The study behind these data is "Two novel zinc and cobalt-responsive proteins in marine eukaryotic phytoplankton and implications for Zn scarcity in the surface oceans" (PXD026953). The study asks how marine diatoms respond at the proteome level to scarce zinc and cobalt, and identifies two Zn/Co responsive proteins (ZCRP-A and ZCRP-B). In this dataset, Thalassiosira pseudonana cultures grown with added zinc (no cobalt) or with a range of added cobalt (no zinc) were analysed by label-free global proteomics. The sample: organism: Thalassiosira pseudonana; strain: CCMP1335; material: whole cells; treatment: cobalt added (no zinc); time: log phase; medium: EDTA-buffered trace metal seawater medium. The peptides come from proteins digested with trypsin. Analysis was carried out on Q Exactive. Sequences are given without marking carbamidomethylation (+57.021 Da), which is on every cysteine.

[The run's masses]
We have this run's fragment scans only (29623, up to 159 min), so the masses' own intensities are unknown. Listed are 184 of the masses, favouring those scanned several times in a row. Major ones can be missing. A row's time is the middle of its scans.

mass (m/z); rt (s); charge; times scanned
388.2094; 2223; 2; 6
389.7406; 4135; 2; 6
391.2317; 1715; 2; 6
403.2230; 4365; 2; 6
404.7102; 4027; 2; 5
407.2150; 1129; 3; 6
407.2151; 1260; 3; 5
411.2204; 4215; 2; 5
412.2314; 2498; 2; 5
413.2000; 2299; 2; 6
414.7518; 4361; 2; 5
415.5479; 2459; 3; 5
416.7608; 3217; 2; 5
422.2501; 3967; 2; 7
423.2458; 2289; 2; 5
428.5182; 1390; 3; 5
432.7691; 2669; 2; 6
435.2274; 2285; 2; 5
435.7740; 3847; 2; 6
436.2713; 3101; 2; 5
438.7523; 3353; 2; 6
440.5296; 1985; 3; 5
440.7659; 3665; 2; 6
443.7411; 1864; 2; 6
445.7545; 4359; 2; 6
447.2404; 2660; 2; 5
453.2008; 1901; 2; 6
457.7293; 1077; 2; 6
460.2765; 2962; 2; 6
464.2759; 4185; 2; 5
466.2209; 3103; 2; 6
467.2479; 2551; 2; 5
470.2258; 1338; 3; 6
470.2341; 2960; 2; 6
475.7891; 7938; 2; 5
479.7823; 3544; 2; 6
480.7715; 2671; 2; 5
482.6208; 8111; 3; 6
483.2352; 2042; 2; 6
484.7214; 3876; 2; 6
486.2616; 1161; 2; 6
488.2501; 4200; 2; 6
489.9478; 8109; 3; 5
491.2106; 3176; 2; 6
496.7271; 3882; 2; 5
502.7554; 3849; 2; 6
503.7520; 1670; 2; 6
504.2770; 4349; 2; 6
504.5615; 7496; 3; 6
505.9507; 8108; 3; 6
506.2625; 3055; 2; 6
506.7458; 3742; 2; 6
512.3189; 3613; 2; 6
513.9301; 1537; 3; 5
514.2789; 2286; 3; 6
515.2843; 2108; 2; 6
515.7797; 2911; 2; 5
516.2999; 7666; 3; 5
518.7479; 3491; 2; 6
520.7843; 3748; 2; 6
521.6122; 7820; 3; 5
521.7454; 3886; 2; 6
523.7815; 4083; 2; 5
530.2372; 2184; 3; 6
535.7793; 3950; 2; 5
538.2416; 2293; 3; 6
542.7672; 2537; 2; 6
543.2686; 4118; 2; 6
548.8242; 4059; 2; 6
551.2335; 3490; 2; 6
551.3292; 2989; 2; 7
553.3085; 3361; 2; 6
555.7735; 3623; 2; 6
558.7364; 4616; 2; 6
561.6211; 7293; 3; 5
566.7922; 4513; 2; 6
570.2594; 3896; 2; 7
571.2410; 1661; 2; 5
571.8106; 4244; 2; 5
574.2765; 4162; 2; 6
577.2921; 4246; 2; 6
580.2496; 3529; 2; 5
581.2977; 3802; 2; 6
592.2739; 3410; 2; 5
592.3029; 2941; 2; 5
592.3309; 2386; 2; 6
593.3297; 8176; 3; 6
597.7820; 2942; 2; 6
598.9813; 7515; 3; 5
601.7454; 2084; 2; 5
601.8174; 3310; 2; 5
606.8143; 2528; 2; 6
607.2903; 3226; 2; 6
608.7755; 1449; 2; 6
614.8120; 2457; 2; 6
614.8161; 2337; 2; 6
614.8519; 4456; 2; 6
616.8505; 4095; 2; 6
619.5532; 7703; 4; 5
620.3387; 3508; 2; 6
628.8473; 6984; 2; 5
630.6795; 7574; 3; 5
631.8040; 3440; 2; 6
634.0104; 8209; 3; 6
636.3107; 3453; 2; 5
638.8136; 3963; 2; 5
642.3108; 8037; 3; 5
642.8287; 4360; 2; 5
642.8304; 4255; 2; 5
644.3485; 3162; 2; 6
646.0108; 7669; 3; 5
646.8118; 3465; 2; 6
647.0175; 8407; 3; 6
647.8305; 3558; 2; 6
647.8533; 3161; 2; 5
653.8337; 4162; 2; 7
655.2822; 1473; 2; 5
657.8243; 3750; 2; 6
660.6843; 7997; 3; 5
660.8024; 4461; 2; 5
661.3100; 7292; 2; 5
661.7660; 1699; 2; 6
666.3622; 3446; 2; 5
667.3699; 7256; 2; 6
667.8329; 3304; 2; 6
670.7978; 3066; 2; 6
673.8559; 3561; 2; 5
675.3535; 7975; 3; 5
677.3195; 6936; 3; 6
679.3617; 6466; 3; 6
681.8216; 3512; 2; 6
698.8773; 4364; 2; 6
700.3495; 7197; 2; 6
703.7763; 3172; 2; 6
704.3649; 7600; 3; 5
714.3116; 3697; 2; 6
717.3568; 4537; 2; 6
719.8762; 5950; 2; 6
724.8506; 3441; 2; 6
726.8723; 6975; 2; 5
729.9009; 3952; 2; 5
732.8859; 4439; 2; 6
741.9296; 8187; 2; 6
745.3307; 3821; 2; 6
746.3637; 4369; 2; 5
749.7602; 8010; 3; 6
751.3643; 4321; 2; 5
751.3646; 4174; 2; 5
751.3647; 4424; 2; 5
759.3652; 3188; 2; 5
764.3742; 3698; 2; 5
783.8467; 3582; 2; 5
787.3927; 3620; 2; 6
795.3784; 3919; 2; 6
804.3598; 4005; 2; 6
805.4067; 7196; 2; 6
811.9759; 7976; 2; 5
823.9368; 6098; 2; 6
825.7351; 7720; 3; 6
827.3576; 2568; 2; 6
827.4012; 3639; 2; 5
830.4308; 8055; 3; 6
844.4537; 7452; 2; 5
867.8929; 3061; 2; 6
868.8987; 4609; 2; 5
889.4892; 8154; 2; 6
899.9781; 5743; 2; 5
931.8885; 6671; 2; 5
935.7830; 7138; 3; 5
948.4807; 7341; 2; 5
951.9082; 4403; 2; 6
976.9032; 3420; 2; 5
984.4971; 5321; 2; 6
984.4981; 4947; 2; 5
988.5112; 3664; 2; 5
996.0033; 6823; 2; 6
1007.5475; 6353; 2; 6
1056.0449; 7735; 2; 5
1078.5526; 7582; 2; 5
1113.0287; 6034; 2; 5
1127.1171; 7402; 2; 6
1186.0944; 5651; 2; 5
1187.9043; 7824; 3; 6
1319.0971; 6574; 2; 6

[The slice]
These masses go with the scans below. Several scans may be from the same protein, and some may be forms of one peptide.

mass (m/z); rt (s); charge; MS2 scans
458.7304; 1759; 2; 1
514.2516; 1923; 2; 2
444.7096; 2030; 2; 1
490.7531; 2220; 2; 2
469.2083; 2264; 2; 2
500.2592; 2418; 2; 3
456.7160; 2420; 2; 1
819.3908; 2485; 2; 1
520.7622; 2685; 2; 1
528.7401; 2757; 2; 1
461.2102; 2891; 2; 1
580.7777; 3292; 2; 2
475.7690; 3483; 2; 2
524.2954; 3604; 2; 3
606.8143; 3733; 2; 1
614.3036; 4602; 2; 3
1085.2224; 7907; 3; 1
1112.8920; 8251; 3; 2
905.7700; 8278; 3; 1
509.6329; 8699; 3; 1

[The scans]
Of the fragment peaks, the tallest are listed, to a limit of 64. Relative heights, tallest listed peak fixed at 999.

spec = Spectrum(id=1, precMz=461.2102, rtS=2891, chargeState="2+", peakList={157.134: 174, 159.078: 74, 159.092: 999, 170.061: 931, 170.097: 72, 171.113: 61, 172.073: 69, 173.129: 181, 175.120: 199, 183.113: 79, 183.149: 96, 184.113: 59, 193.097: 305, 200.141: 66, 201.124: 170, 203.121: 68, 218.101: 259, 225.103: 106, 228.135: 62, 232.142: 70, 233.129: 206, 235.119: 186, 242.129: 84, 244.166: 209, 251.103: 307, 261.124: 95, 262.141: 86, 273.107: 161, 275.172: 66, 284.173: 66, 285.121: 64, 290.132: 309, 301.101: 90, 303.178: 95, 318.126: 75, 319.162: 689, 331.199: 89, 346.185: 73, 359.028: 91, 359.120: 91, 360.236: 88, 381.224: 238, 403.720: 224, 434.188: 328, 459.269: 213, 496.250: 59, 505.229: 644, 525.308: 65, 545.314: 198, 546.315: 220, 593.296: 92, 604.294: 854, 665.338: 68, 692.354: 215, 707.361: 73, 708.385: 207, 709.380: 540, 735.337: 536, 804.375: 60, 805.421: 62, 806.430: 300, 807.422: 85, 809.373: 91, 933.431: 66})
Call: WMVADGDK
Certainty: 99%
Alternative assignments: none
Peaks accounted for:
  159.092 Imm-W
  604.294 y6
  319.162 y3
  505.229 y5
  735.337 y7
  434.188 y4
  290.132 a2
  359.120 internal ADGD
  262.141 y2
  318.126 b2

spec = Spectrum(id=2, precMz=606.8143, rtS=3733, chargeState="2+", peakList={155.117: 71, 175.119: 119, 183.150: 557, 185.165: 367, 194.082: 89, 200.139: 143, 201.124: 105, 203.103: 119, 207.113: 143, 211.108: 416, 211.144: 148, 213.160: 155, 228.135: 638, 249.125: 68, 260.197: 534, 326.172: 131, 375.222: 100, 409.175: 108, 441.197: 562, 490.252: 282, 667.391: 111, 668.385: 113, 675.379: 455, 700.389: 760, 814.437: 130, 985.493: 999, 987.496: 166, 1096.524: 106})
Call: VQGNNPLDDIK
Certainty: 80%
Alternative assignments: VQGNNPLDDLK (prob. 15%)
The sequence fits with Ile and with Leu.
Peaks accounted for (top candidate):
  985.493 y9
  700.389 y6
  228.135 b2
  441.197 internal PLDD
  183.150 internal PL-CO
  260.197 y2
  211.108 b2-NH3
  490.252 y4
  211.144 internal PL
  200.139 a2
  326.172 internal PLD
  814.437 y7
  1096.524 y10-NH3
  375.222 y3

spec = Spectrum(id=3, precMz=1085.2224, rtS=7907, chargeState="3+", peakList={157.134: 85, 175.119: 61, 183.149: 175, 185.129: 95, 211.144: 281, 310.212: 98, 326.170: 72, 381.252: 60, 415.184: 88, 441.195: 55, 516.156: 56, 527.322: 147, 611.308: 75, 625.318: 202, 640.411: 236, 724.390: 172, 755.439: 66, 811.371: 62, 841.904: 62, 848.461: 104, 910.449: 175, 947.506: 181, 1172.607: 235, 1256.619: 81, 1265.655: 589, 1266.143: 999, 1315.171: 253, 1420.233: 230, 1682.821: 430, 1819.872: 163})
Call: ALDDPLVGEGGVVLVHPTCGPTQADDIPGVVR
Certainty: 90%
Alternative assignments: none
Peaks accounted for:
  1265.655 y25 2+
  1682.821 y16
  211.144 internal PL
  1315.171 y26 2+
  640.411 y6
  1172.607 y23 2+
  1420.233 y28 2+
  625.318 b6
  910.449 b9
  183.149 internal PL-CO
  724.390 b7
  1819.872 y17
  527.322 y5
  310.212 internal PLV
  185.129 b2
  415.184 b4
  157.134 a2
  1256.619 y25-H2O 2+
  326.170 internal DPL
  755.439 y7
  841.904 y16 2+
  175.119 y1
  441.195 internal LDDP

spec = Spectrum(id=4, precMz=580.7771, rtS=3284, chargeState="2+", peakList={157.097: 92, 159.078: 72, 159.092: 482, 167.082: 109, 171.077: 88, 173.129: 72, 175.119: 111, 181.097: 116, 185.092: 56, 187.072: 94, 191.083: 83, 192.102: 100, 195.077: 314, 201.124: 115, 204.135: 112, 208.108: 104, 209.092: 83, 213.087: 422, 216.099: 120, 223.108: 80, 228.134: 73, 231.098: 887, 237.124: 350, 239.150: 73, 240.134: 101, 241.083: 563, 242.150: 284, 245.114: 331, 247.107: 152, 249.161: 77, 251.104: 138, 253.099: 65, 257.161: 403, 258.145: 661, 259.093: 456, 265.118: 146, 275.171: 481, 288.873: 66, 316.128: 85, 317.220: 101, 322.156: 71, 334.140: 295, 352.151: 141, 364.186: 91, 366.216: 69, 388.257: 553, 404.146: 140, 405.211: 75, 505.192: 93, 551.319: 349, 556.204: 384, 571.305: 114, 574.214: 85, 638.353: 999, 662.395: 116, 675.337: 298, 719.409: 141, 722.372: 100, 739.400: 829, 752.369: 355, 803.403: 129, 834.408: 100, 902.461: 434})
Call: EEYTSYLQK
Certainty: 99%
Alternative assignments: none
Peaks accounted for:
  638.353 y5
  231.098 a2
  739.400 y6
  258.145 y2-NH3
  241.083 b2-H2O
  388.257 y3
  275.171 y2
  259.093 b2
  902.461 y7
  257.161 y2-H2O
  237.124 internal YT-CO
  551.319 y4
  334.140 internal YTS-H2O
  242.150 internal LQ
  247.107 internal YT-H2O
  265.118 internal YT
  352.151 internal YTS
  404.146 b3-H2O
  251.104 internal SY
  722.372 y6-NH3
  505.192 b4-H2O
  364.186 internal SYL
  223.108 internal SY-CO
  405.211 internal YLQ

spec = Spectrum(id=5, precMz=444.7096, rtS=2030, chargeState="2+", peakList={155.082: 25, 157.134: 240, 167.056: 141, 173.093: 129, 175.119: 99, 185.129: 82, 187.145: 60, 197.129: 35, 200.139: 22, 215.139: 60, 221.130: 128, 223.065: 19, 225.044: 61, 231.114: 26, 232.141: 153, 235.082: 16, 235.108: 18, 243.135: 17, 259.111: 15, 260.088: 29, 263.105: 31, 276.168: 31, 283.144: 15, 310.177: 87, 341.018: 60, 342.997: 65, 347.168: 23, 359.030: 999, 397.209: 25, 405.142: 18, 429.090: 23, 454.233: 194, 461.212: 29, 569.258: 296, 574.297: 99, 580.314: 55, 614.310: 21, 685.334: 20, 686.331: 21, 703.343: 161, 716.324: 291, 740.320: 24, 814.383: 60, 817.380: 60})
Call: ATFDGSYK
Certainty: 99%
Alternative assignments: none
Peaks accounted for:
  569.258 y5
  716.324 y6
  454.233 y4
  173.093 b2
  310.177 y2
  817.380 y7
  260.088 internal DGS
  397.209 y3
  155.082 b2-H2O

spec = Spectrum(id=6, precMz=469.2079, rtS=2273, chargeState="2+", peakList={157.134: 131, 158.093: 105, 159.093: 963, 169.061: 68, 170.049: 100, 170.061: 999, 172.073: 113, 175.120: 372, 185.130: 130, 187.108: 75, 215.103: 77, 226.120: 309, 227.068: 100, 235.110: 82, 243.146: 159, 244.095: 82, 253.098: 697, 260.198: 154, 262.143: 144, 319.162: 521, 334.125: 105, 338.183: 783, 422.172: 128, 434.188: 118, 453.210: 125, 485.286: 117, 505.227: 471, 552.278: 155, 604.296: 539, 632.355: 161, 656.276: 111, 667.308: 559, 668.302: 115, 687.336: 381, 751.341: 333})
Against scan 1, this peptide measures about 16.00 Da heavier. Recurring here: that scan's y2, y3, y4, y5 and y6. Moved by the same mass: scan 1's b2 to 334.125, y7 to 751.341.
Call: WM(ox)VADGDK
Certainty: 99%
Alternative assignments: none
Peaks accounted for:
  159.093 Imm-W
  604.296 y6
  319.162 y3
  505.227 y5
  687.336 y7-CH4SO
  751.341 y7
  262.143 y2
  434.188 y4
  334.125 b2
  244.095 internal ADG

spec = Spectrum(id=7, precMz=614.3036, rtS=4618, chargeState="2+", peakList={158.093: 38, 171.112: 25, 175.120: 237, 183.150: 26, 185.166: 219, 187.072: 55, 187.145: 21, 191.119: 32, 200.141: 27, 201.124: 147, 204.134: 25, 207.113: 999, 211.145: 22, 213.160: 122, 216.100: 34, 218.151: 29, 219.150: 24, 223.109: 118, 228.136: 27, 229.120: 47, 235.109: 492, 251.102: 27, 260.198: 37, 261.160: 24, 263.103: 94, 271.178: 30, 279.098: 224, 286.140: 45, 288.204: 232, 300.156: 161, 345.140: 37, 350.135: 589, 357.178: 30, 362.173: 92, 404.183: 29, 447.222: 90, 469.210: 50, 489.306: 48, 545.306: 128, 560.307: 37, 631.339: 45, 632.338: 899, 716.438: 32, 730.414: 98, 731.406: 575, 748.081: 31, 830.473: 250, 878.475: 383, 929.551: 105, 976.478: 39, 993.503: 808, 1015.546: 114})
Call: AYDFVSQELR
Certainty: 99%
Alternative assignments: none
Peaks accounted for:
  207.113 a2
  632.338 y5
  993.503 y8
  350.135 b3
  731.406 y6
  235.109 b2
  878.475 y7
  175.120 y1
  288.204 y2
  279.098 internal YD
  545.306 y4
  263.103 internal DF
  362.173 internal DFV
  976.478 y8-NH3
  158.093 y1-NH3
  345.140 internal SQE
  216.100 internal SQ
  271.178 y2-NH3
  251.102 internal YD-CO

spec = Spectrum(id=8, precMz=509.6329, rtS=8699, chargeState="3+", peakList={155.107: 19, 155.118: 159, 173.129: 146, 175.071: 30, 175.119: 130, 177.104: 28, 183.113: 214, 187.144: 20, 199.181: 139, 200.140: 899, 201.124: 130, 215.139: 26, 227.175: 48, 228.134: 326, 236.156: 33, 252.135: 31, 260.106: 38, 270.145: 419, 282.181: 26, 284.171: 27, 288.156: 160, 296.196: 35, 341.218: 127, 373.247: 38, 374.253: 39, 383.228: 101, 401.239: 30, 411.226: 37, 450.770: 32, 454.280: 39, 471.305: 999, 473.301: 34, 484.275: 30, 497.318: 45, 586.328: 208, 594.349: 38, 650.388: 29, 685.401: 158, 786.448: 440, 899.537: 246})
Call: NLISSLLTVDPAKR
Certainty: 99%
Alternative assignments: none
Peaks accounted for:
  471.305 y4
  200.140 a2
  786.448 y7
  270.145 internal ISS-H2O
  228.134 b2
  899.537 y8
  183.113 internal IS-H2O
  586.328 y5
  288.156 internal ISS
  685.401 y6
  173.129 internal IS-CO
  199.181 internal LI-CO
  175.119 y1
  201.124 internal IS
  341.218 b3
  227.175 internal LI
  374.253 y3
  454.280 y4-NH3
  411.226 b4-NH3
  236.156 y4 2+
  175.071 internal SS
  401.239 internal LISS
  650.388 y12 2+
  215.139 internal LT
  187.144 internal LT-CO

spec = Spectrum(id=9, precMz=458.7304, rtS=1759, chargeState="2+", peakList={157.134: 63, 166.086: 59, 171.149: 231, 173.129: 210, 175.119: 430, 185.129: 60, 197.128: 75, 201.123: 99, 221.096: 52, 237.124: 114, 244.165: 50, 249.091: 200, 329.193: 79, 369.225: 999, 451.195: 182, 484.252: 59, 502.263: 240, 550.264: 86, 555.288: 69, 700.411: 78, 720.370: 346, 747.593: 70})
Call: M(ox)TLADPPR
Certainty: 99%
Alternative assignments: none
Peaks accounted for:
  369.225 y3
  175.119 y1
  249.091 b2
  555.288 y5
  157.134 internal LA-CO
  185.129 internal LA
  484.252 y4
  221.096 a2

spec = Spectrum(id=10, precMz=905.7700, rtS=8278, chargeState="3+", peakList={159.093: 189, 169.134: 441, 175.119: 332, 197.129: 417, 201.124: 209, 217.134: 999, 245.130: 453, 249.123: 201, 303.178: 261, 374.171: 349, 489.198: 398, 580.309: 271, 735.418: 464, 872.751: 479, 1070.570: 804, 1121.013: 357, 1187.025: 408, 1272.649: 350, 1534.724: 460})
Call: VPFEDTVYDIDFDSPTHGYIVGAR at M+2
Certainty: 90%
Alternative assignments: none
Peaks accounted for:
  217.134 internal PF-CO
  1070.570 y10
  735.418 y7
  1534.724 y14
  245.130 internal PF
  169.134 a2
  197.129 b2
  489.198 internal PFED
  1121.013 y20 2+
  1272.649 y12
  374.171 internal PFE
  175.119 y1
  303.178 y3
  201.124 internal TV

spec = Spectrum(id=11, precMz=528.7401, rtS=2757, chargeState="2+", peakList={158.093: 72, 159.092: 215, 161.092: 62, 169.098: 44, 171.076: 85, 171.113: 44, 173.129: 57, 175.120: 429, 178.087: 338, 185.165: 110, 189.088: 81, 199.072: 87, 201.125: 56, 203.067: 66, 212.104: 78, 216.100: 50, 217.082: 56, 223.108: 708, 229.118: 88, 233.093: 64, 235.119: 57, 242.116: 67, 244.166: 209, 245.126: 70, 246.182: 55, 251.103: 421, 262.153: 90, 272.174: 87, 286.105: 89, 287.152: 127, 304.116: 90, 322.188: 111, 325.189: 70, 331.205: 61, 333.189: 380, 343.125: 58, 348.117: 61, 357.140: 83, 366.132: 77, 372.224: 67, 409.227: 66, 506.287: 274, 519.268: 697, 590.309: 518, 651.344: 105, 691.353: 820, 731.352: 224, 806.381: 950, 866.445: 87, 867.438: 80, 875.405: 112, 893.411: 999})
Call: YSDTAWASR
Certainty: 99%
Alternative assignments: none
Peaks accounted for:
  893.411 y8
  806.381 y7
  691.353 y6
  223.108 a2
  519.268 y4
  590.309 y5
  175.120 y1
  251.103 b2
  333.189 y3
  159.092 Imm-W
  875.405 y8-H2O
  304.116 internal SDT
  262.153 y2
  286.105 internal SDT-H2O
  199.072 internal DT-H2O
  189.088 internal DT-CO
  366.132 b3
  158.093 y1-NH3
  245.126 y2-NH3
  203.067 internal SD
  233.093 b2-H2O
  348.117 b3-H2O
  217.082 internal DT

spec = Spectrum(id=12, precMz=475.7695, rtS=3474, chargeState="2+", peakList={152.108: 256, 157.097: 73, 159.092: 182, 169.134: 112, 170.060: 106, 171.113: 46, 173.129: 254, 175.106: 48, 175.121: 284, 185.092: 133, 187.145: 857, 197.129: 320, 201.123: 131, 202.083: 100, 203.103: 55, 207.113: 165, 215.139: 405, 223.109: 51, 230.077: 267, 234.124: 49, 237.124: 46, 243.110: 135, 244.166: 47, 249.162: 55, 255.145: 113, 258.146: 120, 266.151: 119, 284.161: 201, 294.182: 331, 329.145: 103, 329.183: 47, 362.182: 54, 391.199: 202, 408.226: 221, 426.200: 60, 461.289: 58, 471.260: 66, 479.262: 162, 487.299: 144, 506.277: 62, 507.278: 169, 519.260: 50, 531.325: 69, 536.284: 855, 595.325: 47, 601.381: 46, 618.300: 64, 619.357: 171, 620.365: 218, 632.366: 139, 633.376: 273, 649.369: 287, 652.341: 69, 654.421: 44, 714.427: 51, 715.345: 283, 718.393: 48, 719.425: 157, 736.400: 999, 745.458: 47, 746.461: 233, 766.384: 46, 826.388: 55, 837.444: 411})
Call: LTSLGANFK
Certainty: 99%
Alternative assignments: none
Peaks accounted for:
  736.400 y7
  187.145 a2
  536.284 y5
  837.444 y8
  215.139 b2
  294.182 y2
  197.129 b2-H2O
  649.369 y6
  173.129 internal SL-CO
  408.226 y3
  391.199 y3-NH3
  284.161 b3-H2O
  479.262 y4
  243.110 internal GAN
  201.123 internal SL
  258.146 internal SLG
  519.260 y5-NH3
  718.393 y7-H2O
  329.183 internal SLGA
  171.113 internal LG

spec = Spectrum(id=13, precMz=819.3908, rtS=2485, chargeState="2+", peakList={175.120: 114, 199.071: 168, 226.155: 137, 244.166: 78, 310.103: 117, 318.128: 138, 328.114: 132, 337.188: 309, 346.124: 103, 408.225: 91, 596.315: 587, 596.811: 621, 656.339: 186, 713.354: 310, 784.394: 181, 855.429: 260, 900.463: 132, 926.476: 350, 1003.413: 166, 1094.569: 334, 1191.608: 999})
Call: (ac)-SSETPPAAAAGPSPAER
Certainty: 99%
Alternative assignments: none
Peaks accounted for:
  1191.608 y13
  596.811 y13 2+ iso1
  596.315 y13 2+
  926.476 y10
  1094.569 y12
  713.354 y7
  337.188 internal PPAA
  855.429 y9
  656.339 y6
  784.394 y8
  199.071 b2-H2O
  318.128 a3
  328.114 b3-H2O
  175.120 y1
  346.124 b3
  408.225 internal PPAAA

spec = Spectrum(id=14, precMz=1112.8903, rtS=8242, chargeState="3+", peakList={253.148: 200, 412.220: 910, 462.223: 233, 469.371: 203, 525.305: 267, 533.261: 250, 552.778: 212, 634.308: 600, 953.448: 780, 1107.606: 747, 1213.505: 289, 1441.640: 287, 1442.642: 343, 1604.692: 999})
Call: EKGPELGVTPVPSLNLVYTEEEGYVTADEAK at M+2
Certainty: 70%
Alternative assignments: EKGPELGVTPVPSLN(deam)LVYTEEEGYVTADEAK at M+1 (prob. 20%)
Either deamidation, or the instrument picked a heavier isotope.
Peaks accounted for (top candidate):
  1604.692 y14
  412.220 b4
  953.448 y9
  1107.606 b11
  634.308 y6
  1442.642 y13 iso1
  1441.640 y13
  525.305 internal PSLNL
  533.261 y5
  462.223 y4

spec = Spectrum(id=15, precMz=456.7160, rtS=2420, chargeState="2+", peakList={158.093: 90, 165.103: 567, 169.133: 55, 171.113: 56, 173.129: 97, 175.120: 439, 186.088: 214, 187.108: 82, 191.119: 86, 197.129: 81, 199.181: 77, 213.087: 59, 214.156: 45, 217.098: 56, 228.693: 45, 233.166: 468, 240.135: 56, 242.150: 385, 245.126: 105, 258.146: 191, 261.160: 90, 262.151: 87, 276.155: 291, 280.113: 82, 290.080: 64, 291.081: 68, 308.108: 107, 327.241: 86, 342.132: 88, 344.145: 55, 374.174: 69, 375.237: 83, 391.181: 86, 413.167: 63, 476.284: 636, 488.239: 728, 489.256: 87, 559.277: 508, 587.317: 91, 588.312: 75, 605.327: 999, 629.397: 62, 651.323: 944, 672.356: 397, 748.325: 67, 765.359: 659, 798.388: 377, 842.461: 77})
Call: FCETLSR
Certainty: 99%
Alternative assignments: none
Peaks accounted for:
  605.327 y5
  765.359 y6
  476.284 y4
  175.120 y1
  308.108 b2
  245.126 y2-NH3
  587.317 y5-H2O
  158.093 y1-NH3
  262.151 y2
  375.237 y3
  280.113 a2
  374.174 y6-H2O 2+

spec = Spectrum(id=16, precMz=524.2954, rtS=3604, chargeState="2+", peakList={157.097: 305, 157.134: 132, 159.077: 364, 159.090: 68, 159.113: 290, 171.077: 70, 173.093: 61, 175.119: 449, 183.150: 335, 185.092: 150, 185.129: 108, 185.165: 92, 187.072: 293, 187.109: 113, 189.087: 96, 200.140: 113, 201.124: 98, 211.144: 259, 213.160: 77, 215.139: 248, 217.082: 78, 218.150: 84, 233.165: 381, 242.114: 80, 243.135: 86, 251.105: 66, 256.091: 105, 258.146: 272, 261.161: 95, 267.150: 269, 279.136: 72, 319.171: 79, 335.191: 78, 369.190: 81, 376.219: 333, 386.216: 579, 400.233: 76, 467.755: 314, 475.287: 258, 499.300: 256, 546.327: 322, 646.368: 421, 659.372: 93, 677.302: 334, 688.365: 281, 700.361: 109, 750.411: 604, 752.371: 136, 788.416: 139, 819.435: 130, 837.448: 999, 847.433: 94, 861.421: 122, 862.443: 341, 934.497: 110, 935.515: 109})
Call: LPSGFAVGTAK
Certainty: 99%
Alternative assignments: none
Peaks accounted for:
  837.448 y9
  750.411 y8
  183.150 a2
  376.219 y4
  546.327 y6
  467.755 y10 2+
  258.146 internal VGT
  211.144 b2
  475.287 y5
  819.435 y9-H2O
  200.140 y2-H2O
  934.497 y10
  201.124 y2-NH3
  218.150 y2
  242.114 internal PSG

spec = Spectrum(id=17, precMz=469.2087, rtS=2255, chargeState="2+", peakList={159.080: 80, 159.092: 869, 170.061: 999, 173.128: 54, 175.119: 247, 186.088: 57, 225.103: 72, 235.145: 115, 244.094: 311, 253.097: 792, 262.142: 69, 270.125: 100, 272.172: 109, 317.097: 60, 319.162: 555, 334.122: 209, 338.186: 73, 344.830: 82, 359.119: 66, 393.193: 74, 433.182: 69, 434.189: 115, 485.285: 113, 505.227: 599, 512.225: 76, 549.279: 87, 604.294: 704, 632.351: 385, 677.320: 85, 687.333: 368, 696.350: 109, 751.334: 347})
Same precursor as scan 6 and at about the same time. Shared peaks include that scan's b2, y2, y3, y4, y5, y6 and y7.
Call: WM(ox)VADGDK
Certainty: 99%
Alternative assignments: none
Peaks accounted for:
  159.092 Imm-W
  604.294 y6
  505.227 y5
  319.162 y3
  687.333 y7-CH4SO
  751.334 y7
  244.094 internal ADG
  334.122 b2
  434.189 y4
  270.125 b2-CH4SO
  262.142 y2
  359.119 internal ADGD

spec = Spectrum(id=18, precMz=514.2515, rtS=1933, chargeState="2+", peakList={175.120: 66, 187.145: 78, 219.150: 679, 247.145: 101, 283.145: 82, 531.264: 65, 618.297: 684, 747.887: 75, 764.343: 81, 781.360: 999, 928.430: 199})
Call: VFYSNNGAR
Certainty: 99%
Alternative assignments: none
Peaks accounted for:
  781.360 y7
  618.297 y6
  219.150 a2
  928.430 y8
  247.145 b2
  764.343 b7-H2O
  175.120 y1
  531.264 y5

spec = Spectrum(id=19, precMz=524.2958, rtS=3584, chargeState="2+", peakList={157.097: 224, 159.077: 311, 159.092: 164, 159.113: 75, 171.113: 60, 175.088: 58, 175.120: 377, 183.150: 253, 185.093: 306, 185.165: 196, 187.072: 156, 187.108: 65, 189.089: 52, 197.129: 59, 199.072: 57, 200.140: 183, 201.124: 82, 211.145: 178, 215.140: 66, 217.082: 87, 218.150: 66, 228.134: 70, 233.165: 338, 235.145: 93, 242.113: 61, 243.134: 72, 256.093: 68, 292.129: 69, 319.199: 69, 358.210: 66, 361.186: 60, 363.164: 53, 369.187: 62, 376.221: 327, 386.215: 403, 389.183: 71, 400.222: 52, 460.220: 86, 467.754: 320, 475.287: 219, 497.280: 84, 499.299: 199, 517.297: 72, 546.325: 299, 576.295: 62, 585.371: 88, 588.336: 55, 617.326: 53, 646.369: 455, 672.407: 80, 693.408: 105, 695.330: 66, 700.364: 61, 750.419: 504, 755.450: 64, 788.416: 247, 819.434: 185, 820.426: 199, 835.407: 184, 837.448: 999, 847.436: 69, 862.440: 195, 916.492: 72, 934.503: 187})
The same precursor as scan 16 and at about the same time. Shared peaks include that scan's y2, y4, y5, y6, y8, y9, y10 and y10 2+.
Call: LPSGFAVGTAK
Certainty: 99%
Alternative assignments: none
Peaks accounted for:
  837.448 y9
  750.419 y8
  376.221 y4
  467.754 y10 2+
  546.325 y6
  183.150 a2
  475.287 y5
  820.426 y9-NH3
  934.503 y10
  819.434 y9-H2O
  200.140 y2-H2O
  211.145 b2
  460.220 internal PSGFA
  201.124 y2-NH3
  916.492 y10-H2O
  389.183 internal PSGF
  228.134 internal AVG
  292.129 internal SGF
  319.199 y3
  358.210 y4-H2O
  218.150 y2
  242.113 internal PSG
  363.164 internal SGFA

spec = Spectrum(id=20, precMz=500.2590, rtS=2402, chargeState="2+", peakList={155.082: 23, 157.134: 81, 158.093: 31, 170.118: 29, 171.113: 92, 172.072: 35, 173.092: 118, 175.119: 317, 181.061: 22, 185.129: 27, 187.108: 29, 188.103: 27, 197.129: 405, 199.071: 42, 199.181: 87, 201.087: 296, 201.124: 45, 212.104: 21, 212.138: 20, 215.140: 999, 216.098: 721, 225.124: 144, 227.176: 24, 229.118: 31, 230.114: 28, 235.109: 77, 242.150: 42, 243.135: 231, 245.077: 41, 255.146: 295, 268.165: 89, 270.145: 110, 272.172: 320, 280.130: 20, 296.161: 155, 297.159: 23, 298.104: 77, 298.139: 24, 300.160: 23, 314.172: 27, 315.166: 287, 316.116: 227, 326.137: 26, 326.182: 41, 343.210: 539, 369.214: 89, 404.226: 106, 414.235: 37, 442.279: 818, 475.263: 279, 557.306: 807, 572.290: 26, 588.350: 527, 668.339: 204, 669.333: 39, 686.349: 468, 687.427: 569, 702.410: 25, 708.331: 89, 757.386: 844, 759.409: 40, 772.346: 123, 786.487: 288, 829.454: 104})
Call: ELAEDVAPR
Certainty: 99%
Alternative assignments: none
Peaks accounted for:
  215.140 a2
  757.386 y7
  442.279 y4
  557.306 y5
  343.210 y3
  686.349 y6
  272.172 y2
  175.119 y1
  201.087 internal AE
  255.146 y2-NH3
  243.135 b2
  316.116 internal AED
  668.339 y6-H2O
  296.161 b3-H2O
  225.124 b2-H2O
  173.092 internal AE-CO
  171.113 internal VA
  268.165 internal VAP
  157.134 internal LA-CO
  298.104 internal AED-H2O
  326.182 y3-NH3
  245.077 internal ED
  158.093 y1-NH3
  185.129 internal LA
  314.172 b3

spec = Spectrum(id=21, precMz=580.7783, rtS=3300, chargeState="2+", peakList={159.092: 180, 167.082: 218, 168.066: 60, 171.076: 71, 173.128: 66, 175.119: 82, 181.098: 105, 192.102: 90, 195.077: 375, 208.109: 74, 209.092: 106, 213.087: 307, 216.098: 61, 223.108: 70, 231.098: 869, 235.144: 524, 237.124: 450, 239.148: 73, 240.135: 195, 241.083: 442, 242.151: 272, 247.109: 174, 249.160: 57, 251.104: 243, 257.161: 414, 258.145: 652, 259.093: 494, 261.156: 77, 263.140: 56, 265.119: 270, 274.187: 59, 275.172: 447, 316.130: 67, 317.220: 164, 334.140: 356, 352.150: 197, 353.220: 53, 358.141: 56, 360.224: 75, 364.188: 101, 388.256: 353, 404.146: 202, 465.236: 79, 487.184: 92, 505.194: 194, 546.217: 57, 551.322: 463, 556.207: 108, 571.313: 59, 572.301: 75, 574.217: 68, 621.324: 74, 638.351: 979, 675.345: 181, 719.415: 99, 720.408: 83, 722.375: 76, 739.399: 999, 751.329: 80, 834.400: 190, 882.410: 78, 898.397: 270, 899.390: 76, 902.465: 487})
The same precursor as scan 4 and at about the same time. Shared peaks include that scan's b2, y2, y3, y4, y5, y6 and y7.
Call: EEYTSYLQK
Certainty: 99%
Alternative assignments: none
Peaks accounted for:
  739.399 y6
  638.351 y5
  231.098 a2
  258.145 y2-NH3
  259.093 b2
  902.465 y7
  551.322 y4
  237.124 internal YT-CO
  275.172 y2
  241.083 b2-H2O
  257.161 y2-H2O
  334.140 internal YTS-H2O
  388.256 y3
  242.151 internal LQ
  265.119 internal YT
  251.104 internal SY
  404.146 b3-H2O
  352.150 internal YTS
  505.194 b4-H2O
  247.109 internal YT-H2O
  364.188 internal SYL
  465.236 internal TSYL
  722.375 y6-NH3
  621.324 y5-NH3
  223.108 internal SY-CO

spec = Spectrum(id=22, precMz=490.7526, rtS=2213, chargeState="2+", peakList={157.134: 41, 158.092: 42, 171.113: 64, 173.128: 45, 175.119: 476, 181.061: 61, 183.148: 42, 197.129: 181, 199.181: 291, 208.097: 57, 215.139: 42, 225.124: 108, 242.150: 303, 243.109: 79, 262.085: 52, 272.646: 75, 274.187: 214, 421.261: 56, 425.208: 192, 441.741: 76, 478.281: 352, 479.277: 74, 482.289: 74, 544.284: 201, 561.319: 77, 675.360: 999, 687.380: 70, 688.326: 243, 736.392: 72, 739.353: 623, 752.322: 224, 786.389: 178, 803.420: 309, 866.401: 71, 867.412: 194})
Call: IQNM(ox)GFVR
Certainty: 99%
Alternative assignments: none
Peaks accounted for:
  675.360 y6-CH4SO
  739.353 y6
  175.119 y1
  478.281 y4
  803.420 y7-CH4SO
  242.150 b2
  274.187 y2
  867.412 y7
  225.124 b2-NH3
  421.261 y3
  158.092 y1-NH3

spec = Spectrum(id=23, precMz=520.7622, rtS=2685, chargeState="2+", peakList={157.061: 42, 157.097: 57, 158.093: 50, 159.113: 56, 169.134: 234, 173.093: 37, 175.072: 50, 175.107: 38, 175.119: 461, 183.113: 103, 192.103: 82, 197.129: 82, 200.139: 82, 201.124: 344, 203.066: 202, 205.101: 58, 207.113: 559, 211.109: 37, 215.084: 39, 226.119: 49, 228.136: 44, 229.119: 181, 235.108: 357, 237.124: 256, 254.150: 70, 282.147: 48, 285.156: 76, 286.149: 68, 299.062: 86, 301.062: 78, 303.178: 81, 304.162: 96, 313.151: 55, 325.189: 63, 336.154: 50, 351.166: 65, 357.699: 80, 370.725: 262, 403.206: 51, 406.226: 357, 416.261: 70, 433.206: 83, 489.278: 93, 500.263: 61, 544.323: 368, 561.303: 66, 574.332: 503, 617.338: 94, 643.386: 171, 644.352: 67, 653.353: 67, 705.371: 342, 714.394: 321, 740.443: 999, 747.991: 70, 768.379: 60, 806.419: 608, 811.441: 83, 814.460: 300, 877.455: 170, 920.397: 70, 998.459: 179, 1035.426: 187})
Call: YATMSAIQR
Certainty: 99%
Alternative assignments: none
Peaks accounted for:
  806.419 y7
  207.113 a2
  574.332 y5
  175.119 y1
  235.108 b2
  705.371 y6
  877.455 y8
  303.178 y2
  416.261 y3
  286.149 y2-NH3
  158.093 y1-NH3
  336.154 b3

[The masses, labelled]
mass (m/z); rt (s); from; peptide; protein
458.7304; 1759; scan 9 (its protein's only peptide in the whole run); M(ox)TLADPPR; Defective in cullin neddylation protein (B8CDZ1) (rests on one peptide)
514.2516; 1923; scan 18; VFYSNNGAR; Geranylgeranyl diphosphate reductase, chloroplastic (B8CDB3)
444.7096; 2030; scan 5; ATFDGSYK; MLK1
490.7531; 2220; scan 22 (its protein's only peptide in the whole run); IQNM(ox)GFVR; Photosynthesis system II assembly factor Ycf48/Hcf136-like domain-containing protein (B8CFN3) (rests on one peptide)
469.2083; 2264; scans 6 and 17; WM(ox)VADGDK; MLK1
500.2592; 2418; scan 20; ELAEDVAPR; THAPSDRAFT_2779
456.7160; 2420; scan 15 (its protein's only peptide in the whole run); FCETLSR; DUF7495 domain-containing protein (B5YNS5) (rests on one peptide)
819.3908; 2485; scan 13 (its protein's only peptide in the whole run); (ac)-SSETPPAAAAGPSPAER; NTF2 domain-containing protein (B8BRG5) (rests on one peptide)
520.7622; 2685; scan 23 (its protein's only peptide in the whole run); YATMSAIQR; Uncharacterized protein (B8LDL8) (rests on one peptide)
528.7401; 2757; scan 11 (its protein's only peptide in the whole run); YSDTAWASR; Transmembrane 9 superfamily member (B8C116) (rests on one peptide)
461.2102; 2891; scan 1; WMVADGDK; MLK1
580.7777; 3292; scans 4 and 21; EEYTSYLQK; THAPSDRAFT_2779
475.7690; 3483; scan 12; LTSLGANFK; MLK1
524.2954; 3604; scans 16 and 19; LPSGFAVGTAK; THAPSDRAFT_2779
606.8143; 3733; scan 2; VQGNNPLDDIK (I or L uncertain); Geranylgeranyl diphosphate reductase, chloroplastic (B8CDB3)
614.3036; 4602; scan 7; AYDFVSQELR; psbD
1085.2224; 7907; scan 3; ALDDPLVGEGGVVLVHPTCGPTQADDIPGVVR; sulfate adenylyltransferase (B8BQL7)
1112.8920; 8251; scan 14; EKGPELGVTPVPSLNLVYTEEEGYVTADEAK at M+2 (uncertain); sulfate adenylyltransferase (B8BQL7)
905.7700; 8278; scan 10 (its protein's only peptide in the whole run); VPFEDTVYDIDFDSPTHGYIVGAR at M+2; Photosynthesis system II assembly factor Ycf48/Hcf136-like domain-containing protein (B8CFN3) (rests on one peptide)
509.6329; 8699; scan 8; NLISSLLTVDPAKR; MLK1

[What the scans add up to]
- Scans 1, 5, 6, 8, 12 and 17: 4 peptides of non-specific serine/threonine protein kinase (MLK1, B8C8L4, Thalassiosira pseudonana). These scans cover residues 29-36, 267-280, 291-298 and 333-341 of its 344 residues.
- Scans 2 and 18: 2 peptides of Geranylgeranyl diphosphate reductase, chloroplastic (THAPSDRAFT_10234, B8CDB3, Thalassiosira pseudonana). These scans cover residues 351-359 and 384-394 of its 426 residues.
- Scans 3 and 14: 2 peptides of sulfate adenylyltransferase (THAPSDRAFT_1326, B8BQL7, Thalassiosira pseudonana). These scans cover residues 229-260 and 338-368 of its 409 residues.
- Scans 4, 16, 19, 20 and 21: 3 peptides of Arginine biosynthesis bifunctional protein ArgJ, mitochondrial (THAPSDRAFT_2779, B8BVB6, Thalassiosira pseudonana). These scans cover residues 64-72, 76-86 and 200-208 of its 488 residues.
- Scans 10 and 22: 2 peptides of Photosynthesis system II assembly factor Ycf48/Hcf136-like domain-containing protein (THAPSDRAFT_11822, B8CFN3, Thalassiosira pseudonana). These scans cover residues 83-106 and 281-288 of its 406 residues.